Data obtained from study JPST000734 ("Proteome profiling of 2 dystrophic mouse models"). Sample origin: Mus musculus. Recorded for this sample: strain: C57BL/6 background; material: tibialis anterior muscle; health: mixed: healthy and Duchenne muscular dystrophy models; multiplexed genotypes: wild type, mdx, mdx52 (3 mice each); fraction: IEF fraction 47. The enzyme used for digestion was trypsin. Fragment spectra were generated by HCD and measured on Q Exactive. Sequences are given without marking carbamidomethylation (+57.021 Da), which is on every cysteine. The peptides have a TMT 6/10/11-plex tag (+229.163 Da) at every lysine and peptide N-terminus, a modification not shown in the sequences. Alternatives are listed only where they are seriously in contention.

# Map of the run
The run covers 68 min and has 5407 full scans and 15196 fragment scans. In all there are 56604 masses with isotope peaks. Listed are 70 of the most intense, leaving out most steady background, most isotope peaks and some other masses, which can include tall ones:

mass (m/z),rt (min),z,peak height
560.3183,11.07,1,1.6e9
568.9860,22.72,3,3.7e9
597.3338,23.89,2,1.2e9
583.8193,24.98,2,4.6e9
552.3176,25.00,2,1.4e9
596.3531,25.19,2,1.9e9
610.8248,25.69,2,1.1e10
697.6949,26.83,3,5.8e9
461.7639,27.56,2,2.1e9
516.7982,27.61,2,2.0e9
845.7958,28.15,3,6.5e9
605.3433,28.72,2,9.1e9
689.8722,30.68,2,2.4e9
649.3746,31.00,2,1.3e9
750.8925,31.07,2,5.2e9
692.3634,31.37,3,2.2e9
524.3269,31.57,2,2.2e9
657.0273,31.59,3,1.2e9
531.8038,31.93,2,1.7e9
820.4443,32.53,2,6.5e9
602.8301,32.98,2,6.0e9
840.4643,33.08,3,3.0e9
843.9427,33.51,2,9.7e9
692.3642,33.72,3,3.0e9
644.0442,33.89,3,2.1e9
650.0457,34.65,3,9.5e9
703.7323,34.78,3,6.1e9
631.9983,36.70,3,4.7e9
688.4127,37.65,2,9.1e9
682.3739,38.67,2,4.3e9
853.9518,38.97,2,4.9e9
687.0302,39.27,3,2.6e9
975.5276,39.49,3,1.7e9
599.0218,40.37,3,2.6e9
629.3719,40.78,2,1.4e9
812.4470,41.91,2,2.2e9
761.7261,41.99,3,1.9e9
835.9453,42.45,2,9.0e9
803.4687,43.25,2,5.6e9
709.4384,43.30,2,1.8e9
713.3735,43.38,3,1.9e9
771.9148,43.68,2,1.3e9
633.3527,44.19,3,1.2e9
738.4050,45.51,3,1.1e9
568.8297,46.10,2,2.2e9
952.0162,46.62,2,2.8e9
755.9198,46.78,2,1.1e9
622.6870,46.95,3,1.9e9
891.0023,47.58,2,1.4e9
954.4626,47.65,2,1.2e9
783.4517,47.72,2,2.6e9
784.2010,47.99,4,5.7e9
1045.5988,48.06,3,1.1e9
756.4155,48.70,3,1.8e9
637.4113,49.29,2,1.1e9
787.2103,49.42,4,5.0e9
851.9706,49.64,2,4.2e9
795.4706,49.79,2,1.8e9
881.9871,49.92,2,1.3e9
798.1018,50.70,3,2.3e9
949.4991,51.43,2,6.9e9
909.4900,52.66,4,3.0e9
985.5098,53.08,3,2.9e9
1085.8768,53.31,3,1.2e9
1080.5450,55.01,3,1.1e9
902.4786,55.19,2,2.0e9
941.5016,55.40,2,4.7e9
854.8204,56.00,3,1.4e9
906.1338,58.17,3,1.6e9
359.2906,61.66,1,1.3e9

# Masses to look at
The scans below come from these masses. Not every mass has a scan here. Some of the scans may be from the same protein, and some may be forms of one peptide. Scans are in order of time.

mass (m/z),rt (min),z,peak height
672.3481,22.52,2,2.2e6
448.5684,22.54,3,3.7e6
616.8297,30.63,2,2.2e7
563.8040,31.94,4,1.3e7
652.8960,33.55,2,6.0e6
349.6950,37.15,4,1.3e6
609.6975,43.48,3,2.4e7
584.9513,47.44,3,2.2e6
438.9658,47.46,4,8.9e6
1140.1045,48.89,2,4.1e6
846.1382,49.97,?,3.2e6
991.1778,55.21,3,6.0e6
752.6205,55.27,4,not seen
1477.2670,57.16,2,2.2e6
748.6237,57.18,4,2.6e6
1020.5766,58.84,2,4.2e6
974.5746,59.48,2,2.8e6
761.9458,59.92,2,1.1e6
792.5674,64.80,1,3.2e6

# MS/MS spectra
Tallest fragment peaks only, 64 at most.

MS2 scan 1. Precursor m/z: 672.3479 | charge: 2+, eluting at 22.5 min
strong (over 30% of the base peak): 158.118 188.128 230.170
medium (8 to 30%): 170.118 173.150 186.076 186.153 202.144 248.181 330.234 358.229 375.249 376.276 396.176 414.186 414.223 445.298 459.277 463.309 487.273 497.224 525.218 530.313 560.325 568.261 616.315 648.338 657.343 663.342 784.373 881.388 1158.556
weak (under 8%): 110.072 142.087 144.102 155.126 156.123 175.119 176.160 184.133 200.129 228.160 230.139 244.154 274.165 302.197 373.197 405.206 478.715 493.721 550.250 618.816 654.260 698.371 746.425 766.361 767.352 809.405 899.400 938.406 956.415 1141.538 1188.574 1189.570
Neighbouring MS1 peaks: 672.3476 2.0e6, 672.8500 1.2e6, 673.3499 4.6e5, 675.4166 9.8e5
Candidate: QEELNSK with a calcium ion in place of two protons (+37.947 Da) (unlocalised)
Chance of being right: 90%
From: Myosin light chain 3 (Myl3, P09542)
Explained peaks:
cleaved tag	230.17
y1	376.28
b1	358.23
b2	525.22
y3-NH3	560.33
precursor-H2O²⁺	663.34
y2-H2O	445.30
a2	497.22
y2	463.31
a1	330.23
b5	881.39
b3	654.26
b4	767.35

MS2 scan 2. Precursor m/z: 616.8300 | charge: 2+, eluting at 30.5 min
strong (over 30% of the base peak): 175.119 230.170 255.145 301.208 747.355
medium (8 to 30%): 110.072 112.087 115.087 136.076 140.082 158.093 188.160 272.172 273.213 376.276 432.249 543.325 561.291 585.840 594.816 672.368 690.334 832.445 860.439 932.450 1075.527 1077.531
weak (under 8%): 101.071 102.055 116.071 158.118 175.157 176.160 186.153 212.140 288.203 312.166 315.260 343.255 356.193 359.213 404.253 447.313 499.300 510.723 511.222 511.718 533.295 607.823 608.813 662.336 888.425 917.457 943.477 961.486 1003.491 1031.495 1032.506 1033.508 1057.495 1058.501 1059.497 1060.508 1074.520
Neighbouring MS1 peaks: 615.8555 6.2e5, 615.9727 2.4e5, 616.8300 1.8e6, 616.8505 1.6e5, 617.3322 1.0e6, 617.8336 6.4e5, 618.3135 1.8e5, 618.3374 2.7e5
Candidate: AMEEGLTPR
Chance of being right: 99%
From: Methionine--tRNA ligase, cytoplasmic (Mars1, Q68FL6)
Explained peaks:
cleaved tag	230.17
b5	747.36
y2-NH3	255.15
y1	175.12
b1	301.21
y5	543.33
b3	561.29
b6	860.44
y2	272.17
b4	690.33
a1	273.21
a6	832.45
b2	432.25
y1-NH3	158.09
y6	672.37
imm. R-NH3	112.09
y8	932.45
b7	961.49
a3	533.30
a2	404.25
imm. E	102.06
a4	662.34
b7-H2O	943.48
precursor-H2O²⁺	607.82
y3-NH3	356.19

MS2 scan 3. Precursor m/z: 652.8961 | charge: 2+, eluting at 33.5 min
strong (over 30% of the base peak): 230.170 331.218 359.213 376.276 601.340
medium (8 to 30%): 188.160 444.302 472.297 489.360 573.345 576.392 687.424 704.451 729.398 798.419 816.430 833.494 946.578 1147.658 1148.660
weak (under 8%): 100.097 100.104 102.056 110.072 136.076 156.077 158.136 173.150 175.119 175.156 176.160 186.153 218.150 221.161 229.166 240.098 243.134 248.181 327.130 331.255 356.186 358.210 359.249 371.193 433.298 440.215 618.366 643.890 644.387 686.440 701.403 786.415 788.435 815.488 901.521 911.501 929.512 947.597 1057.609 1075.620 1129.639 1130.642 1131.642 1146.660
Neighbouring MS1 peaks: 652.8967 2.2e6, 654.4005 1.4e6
Candidate: no peptide assigned

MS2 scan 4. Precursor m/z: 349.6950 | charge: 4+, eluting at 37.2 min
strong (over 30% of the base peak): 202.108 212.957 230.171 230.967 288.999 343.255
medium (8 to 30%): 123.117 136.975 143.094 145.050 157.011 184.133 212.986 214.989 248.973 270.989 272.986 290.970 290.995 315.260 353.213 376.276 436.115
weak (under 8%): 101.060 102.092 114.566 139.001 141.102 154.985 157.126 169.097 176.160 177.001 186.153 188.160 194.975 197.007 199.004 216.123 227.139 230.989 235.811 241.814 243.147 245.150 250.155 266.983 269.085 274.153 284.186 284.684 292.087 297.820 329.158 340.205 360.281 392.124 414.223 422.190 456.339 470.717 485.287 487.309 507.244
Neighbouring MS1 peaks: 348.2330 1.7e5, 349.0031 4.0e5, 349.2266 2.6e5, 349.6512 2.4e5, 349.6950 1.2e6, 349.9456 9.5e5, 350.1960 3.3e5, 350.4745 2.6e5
Candidate: LIPADNEK + a calcium ion in place of two protons (+37.947 Da) (site open)
Chance of being right: 40%
From: Dihydrolipoyllysine-residue acetyltransferase component of pyruvate dehydrogenase complex, mitochondrial (Dlat, Q8BMF4), if the peptide is right
Explained peaks:
cleaved tag	230.17
b1	343.26
a1	315.26
y1	376.28
b2	456.34
y5²⁺	422.19
y6²⁺	470.72
y2-H2O	487.31

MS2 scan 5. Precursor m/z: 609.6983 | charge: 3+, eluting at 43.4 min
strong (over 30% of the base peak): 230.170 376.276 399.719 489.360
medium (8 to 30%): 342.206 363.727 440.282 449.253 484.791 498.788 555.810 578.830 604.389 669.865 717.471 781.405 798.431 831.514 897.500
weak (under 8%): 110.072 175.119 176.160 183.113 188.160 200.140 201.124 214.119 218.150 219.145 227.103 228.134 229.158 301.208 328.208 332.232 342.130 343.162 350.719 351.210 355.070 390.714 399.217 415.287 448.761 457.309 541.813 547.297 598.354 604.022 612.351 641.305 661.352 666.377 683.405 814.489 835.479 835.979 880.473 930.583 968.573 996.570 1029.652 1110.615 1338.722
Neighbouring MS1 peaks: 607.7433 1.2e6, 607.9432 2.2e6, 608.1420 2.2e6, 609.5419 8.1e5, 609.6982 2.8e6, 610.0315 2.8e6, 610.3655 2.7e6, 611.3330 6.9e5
Candidate: ARPEDVVNLDLK
Chance of being right: 99%
From: Beta-parvin (Parvb, Q9ES46)
Explained peaks:
b5²⁺	399.72
y2	489.36
y1	376.28
cleaved tag	230.17
y3	604.39
b8²⁺	555.81
b5	798.43
b4²⁺	342.21
b5-NH3	781.41
b6²⁺	449.25
b10²⁺	669.87
b2-NH3	440.28
b7²⁺	498.79
y5	831.51
b6	897.50
y4	717.47
b6-NH3	880.47
NL-CO internal	200.14
b8	1110.62
PED internal	342.13
NL internal	228.13
b2	457.31
b7	996.57
b2²⁺	229.16
b9²⁺	612.35
b10	1338.72
precursor-NH3³⁺	604.02
a7	968.57
y7	1029.65
b1	301.21
b8-NH3²⁺	547.30
VN internal	214.12
b4-NH3	666.38
y5-NH3	814.49
b5-H2O²⁺	390.71
b10-NH3²⁺	661.35
y6	930.58
PE internal	227.10
b4	683.41
NLD internal	343.16

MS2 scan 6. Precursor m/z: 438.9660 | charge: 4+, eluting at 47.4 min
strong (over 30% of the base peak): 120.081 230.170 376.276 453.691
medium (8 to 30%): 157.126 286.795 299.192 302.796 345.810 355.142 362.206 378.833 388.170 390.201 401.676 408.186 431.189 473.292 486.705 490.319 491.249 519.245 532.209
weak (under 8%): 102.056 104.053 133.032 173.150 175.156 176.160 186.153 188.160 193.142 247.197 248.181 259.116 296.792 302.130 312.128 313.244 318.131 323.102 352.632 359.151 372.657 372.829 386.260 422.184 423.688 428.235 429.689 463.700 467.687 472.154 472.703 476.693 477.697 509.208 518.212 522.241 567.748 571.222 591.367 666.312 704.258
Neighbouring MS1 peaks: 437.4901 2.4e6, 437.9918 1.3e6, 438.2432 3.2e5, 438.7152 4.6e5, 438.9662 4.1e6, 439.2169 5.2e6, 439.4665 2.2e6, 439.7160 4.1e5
Candidate: CEFVMEVTNK + a calcium ion in place of two protons (+37.947 Da) (site open)
Chance of being right: 90%
From: UTP--glucose-1-phosphate uridylyltransferase (Ugp2, Q91ZJ5)
Explained peaks:
cleaved tag	230.17
y1	376.28
imm. F	120.08
b1	390.20
y2	490.32
y2-NH3	473.29
a1	362.21
imm. E	102.06
imm. M	104.05
y3	591.37
b3	704.26

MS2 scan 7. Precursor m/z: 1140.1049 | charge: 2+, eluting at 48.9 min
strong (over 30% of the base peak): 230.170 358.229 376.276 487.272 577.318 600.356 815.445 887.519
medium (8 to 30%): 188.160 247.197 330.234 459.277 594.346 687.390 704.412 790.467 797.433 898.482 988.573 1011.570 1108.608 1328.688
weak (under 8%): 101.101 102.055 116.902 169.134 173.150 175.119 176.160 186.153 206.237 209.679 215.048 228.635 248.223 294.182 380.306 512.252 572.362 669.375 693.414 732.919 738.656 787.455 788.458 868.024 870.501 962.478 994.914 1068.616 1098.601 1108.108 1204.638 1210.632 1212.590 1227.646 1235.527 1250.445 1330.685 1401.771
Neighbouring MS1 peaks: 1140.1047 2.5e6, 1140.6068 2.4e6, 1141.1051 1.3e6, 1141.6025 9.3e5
Candidate: QELSQM(+15.99)LSETPPVW(+31.99)K
Chance of being right: 90%
From: Calcium uptake protein 3, mitochondrial (Micu3, Q9CTY5)
Explained peaks:
cleaved tag	230.17
y5	887.52
b2	487.27
b1	358.23
y2-NH3	577.32
b3	600.36
y1	376.28
b5	815.45
a2	459.28
b4	687.39
y4	790.47
a1	330.23
y2	594.35
b6-CH4SO	898.48
y6	988.57
b7-CH4SO	1011.57
b5-H2O	797.43
b10-CH4SO	1328.69
a3	572.36
y3	693.41
b4-H2O	669.38
b8-CH4SO	1098.60
PPVW(+31.99) internal	512.25
y8	1204.64
precursor-CH4SO²⁺	1108.11
b9-CH4SO	1227.65
b6	962.48
a5	787.46
imm. E	102.06
PPV internal	294.18

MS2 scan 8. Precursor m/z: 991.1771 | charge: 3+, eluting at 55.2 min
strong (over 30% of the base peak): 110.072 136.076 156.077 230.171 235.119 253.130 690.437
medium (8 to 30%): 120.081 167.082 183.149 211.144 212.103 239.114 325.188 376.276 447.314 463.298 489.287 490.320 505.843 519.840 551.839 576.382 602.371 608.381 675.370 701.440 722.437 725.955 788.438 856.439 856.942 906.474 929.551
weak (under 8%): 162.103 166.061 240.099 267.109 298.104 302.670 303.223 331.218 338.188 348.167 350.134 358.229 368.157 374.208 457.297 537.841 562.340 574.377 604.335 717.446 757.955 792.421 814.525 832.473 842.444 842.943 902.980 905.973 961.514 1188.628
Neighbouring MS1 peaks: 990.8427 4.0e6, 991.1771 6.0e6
Candidate: QVM(+15.99)ALCTYPNLLNSPSFPEDAK as its M+2 isotope
Chance of being right: 35%
Other candidates: QVM(+15.99)ALCTYPNLLN(+0.98)SPSFPEDAK as its M+1 isotope (confidence 25%); QVM(+15.99)ALCTYPN(+0.98)LLNSPSFPEDAK as its M+1 isotope (confidence 20%)
From: Alanine aminotransferase 2 (Gpt2, Q8BGT5), if the peptide is right
Explained peaks (top candidate):
cleaved tag	230.17
imm. Y	136.08
y1	376.28
y2	447.31
y5	788.44
b4	675.37
imm. F	120.08
b1	358.23
y3	562.34
b2	457.30
b3	604.34

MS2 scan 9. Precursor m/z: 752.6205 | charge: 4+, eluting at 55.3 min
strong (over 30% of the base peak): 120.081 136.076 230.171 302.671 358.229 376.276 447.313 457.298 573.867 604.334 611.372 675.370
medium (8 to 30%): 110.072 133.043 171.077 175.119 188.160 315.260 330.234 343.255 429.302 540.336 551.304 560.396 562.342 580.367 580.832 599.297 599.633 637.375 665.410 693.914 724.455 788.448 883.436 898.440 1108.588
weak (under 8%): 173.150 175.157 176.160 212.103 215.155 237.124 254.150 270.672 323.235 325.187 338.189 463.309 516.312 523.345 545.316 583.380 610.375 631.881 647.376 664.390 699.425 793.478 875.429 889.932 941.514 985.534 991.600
Candidate: QVM(+15.99)ALCTYPNLLNSPSFPEDAK, carrying a calcium ion in place of two protons (+37.947 Da) at an undetermined site
Chance of being right: 40%
From: Alanine aminotransferase 2 (Gpt2, Q8BGT5), if the peptide is right
Explained peaks:
cleaved tag	230.17
y2	447.31
y1	376.28
b4	675.37
imm. Y	136.08
b2	457.30
b4-CH4SO	611.37
b1	358.23
b3	604.33
imm. F	120.08
b3-CH4SO	540.34
imm. C(cam)	133.04
b5	788.45
b5-CH4SO	724.46
a2	429.30
y14²⁺	898.44
y3	562.34
a1	330.23
a4	647.38
PN internal	212.10
PNL internal	325.19
y14-NH3²⁺	889.93
b7-CH4SO	985.53
y3-NH3	545.32

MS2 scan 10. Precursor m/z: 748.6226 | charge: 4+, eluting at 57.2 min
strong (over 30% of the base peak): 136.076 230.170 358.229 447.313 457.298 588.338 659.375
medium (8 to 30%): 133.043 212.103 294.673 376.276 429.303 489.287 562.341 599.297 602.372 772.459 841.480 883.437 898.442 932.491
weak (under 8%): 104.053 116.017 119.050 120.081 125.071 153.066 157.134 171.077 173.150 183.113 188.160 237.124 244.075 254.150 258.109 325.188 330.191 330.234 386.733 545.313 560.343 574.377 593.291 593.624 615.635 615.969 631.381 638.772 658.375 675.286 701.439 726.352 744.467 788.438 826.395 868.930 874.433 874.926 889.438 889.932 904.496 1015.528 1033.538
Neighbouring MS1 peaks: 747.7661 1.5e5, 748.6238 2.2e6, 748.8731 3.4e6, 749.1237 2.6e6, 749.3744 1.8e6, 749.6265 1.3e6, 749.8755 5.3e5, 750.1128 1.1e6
Candidate: QVMALCTYPNLLNSPSFPEDAK plus a calcium ion in place of two protons (+37.947 Da), site not determined
Chance of being right: 90%
From: Alanine aminotransferase 2 (Gpt2, Q8BGT5)
Explained peaks:
b4	659.38
b3	588.34
b2	457.30
y2	447.31
imm. Y	136.08
cleaved tag	230.17
b1	358.23
b5	772.46
y1	376.28
imm. C(cam)	133.04
y3	562.34
PN internal	212.10
y14²⁺	898.44
a2	429.30
b6	932.49
imm. M	104.05
a1	330.23
y3-NH3	545.31
imm. F	120.08
a4	631.38
y14-NH3²⁺	889.93
b7-H2O	1015.53
PNL internal	325.19
y14-H2O²⁺	889.44
a5	744.47
a3	560.34
a6	904.50
b7	1033.54

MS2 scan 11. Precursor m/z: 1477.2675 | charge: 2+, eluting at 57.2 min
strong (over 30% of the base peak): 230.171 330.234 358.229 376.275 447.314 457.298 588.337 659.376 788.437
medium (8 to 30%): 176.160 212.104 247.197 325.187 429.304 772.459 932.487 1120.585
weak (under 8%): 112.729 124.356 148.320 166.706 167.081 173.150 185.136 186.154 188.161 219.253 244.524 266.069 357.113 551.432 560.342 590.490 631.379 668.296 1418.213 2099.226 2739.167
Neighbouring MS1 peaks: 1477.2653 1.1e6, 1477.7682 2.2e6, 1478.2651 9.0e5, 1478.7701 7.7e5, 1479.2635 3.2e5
Relative to scan 10, the neutral mass is about 37.94 Da lighter. The peaks in common include that scan's b1, b2, b3, b4, b5, b6, y1 and y2.
Candidate: QVMALCTYPNLLNSPSFPEDAK
Chance of being right: 90%
From: Alanine aminotransferase 2 (Gpt2, Q8BGT5)
Explained peaks:
y2	447.31
b1	358.23
b2	457.30
cleaved tag	230.17
b3	588.34
b4	659.38
a1	330.23
y1	376.28
y5	788.44
b5	772.46
b6	932.49
a2	429.30
PN internal	212.10
PNL internal	325.19
a4	631.38
a3	560.34

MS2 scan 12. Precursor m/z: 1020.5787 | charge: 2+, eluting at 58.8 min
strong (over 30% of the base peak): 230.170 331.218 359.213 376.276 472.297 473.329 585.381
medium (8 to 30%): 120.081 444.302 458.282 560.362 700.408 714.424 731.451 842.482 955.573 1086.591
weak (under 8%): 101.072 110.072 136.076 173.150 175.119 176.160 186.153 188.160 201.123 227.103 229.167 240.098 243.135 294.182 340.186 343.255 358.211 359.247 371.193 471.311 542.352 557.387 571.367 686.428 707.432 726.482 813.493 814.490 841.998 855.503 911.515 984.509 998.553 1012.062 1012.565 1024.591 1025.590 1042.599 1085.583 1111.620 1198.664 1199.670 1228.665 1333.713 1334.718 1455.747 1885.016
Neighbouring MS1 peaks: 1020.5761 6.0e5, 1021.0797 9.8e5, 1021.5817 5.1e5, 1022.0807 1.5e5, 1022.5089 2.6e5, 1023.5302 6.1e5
Candidate: Q(+0.98)IIEQLSSGFFSPK
Chance of being right: 99%
From: Glycogen phosphorylase, muscle form (Pygm, Q9WUB3)
Explained peaks:
b1	359.21
cleaved tag	230.17
y2	473.33
b2	472.30
y1	376.28
b3	585.38
a1	331.22
b4	714.42
b5	842.48
y3	560.36
a2	444.30
imm. F	120.08
b6	955.57
y8 13C	1086.59
a5	814.49
y4	707.43
y8	1085.58
y6	911.52
a3	557.39
precursor-NH3²⁺ 13C	1012.57
a4	686.43
y7	998.55
y9	1198.66
precursor-NH3²⁺	1012.06
b7-H2O 13C	1025.59
b8-H2O	1111.62
y3-H2O	542.35
IE internal	243.14
b7	1042.60
b7-H2O	1024.59
IEQ internal	371.19
b10 13C	1334.72
LS internal	201.12
y1-NH3	359.25
b10	1333.71
imm. Q	101.07

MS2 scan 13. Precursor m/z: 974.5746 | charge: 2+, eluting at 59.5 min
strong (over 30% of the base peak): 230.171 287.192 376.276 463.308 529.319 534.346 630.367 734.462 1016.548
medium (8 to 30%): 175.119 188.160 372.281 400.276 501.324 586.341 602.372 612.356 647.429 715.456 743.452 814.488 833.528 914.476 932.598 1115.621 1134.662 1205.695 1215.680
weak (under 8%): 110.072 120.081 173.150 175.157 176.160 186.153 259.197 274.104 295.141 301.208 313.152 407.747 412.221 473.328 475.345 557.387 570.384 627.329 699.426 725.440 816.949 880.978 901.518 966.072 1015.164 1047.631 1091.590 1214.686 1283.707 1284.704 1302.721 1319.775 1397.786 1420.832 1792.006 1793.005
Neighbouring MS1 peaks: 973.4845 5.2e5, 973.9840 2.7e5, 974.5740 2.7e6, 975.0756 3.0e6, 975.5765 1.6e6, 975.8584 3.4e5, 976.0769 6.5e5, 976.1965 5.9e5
Candidate: GLETIASDVVSLASK
Chance of being right: 99%
From: Dihydrolipoyllysine-residue acetyltransferase component of pyruvate dehydrogenase complex, mitochondrial (Dlat, Q8BMF4)
Explained peaks:
cleaved tag	230.17
b4	630.37
b3	529.32
y1	376.28
y2	463.31
b8	1016.55
b1	287.19
y3	534.35
y5	734.46
b2	400.28
b5	743.45
a2	372.28
a3	501.32
y7	932.60
y6	833.53
b6	814.49
b4-H2O	612.36
y10	1205.70
a5	715.46
y4	647.43
a4	602.37
b9	1115.62
y9	1134.66
b10 13C	1215.68
b5-H2O	725.44
a1	259.20
b10	1214.69
b11-H2O 13C	1284.70
y8	1047.63
b7	901.52
b11-H2O	1283.71
ASD internal	274.10

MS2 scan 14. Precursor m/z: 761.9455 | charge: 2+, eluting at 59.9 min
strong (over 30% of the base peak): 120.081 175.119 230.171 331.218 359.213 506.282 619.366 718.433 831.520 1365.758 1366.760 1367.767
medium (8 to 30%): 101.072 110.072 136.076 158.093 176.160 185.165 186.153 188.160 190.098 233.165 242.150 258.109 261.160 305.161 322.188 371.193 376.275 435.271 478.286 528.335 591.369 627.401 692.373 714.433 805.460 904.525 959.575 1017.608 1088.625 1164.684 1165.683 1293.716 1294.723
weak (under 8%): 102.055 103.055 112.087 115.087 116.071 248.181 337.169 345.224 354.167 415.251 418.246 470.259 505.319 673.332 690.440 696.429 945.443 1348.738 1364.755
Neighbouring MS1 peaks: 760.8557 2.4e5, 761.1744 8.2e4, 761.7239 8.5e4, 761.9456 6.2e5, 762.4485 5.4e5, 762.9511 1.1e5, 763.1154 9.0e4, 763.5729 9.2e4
Candidate: EFLVLQEIFR
Chance of being right: 99%
From: Calcium uptake protein 3, mitochondrial (Micu3, Q9CTY5)
Explained peaks:
cleaved tag	230.17
b4	718.43
b1	359.21
y1	175.12
b3	619.37
imm. F	120.08
a1	331.22
b2	506.28
b5	831.52
y3	435.27
y9 13C	1165.68
y1-NH3	158.09
y6	805.46
y7	904.53
LQ internal	242.15
a2	478.29
LQE internal	371.19
y9	1164.68
y2-NH3	305.16
b7	1088.63
b6	959.58
a3	591.37
FL internal	261.16
y8	1017.61
y2	322.19
QE internal	258.11
y5	692.37
FL-CO internal	233.17
imm. Q	101.07
y3-NH3	418.25
a4	690.44
imm. E	102.06
VLQE internal	470.26
imm. R-NH3	112.09

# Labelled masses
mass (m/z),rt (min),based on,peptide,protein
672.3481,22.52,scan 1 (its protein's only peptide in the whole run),QEELNSK with a calcium ion in place of two protons (+37.947 Da); the site is not settled,Myl3 (rests on one peptide)
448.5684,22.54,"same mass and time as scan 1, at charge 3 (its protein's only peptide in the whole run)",QEELNSK with a calcium ion in place of two protons (+37.947 Da); the site is not settled,Myl3 (rests on one peptide)
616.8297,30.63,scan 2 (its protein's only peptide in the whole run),AMEEGLTPR,Mars1 (rests on one peptide)
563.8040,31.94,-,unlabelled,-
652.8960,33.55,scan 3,unlabelled,-
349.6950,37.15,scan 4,"LIPADNEK plus a calcium ion in place of two protons (+37.947 Da), site not determined (only a guess)","Dlat, if the peptide is right"
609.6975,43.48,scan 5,ARPEDVVNLDLK,Parvb
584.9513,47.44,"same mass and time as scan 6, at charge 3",CEFVMEVTNK with a calcium ion in place of two protons (+37.947 Da) (unlocalised),Ugp2
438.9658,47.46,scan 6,"CEFVMEVTNK, carrying a calcium ion in place of two protons (+37.947 Da) at an undetermined site",Ugp2
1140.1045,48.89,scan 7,QELSQM(+15.99)LSETPPVW(+31.99)K,Micu3
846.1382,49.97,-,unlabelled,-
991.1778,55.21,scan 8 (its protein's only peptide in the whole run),QVM(+15.99)ALCTYPNLLNSPSFPEDAK as its M+2 isotope (only a guess),"Gpt2, if the peptide is right (rests on one peptide)"
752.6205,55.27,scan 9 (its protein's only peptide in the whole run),QVM(+15.99)ALCTYPNLLNSPSFPEDAK with a calcium ion in place of two protons (+37.947 Da); the site is not settled (only a guess),"Gpt2, if the peptide is right (rests on one peptide)"
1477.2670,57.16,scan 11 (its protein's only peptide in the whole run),QVMALCTYPNLLNSPSFPEDAK,Gpt2 (rests on one peptide)
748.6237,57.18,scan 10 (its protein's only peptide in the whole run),QVMALCTYPNLLNSPSFPEDAK with a calcium ion in place of two protons (+37.947 Da) (unlocalised),Gpt2 (rests on one peptide)
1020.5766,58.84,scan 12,Q(+0.98)IIEQLSSGFFSPK,Pygm
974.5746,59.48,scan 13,GLETIASDVVSLASK,Dlat
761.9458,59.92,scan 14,EFLVLQEIFR,Micu3
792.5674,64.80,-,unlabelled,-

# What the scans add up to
- Scans 7 and 14: 2 peptides of Calcium uptake protein 3, mitochondrial (Micu3, Q9CTY5). These scans cover residues 182-196 and 249-258 of its 523 residues.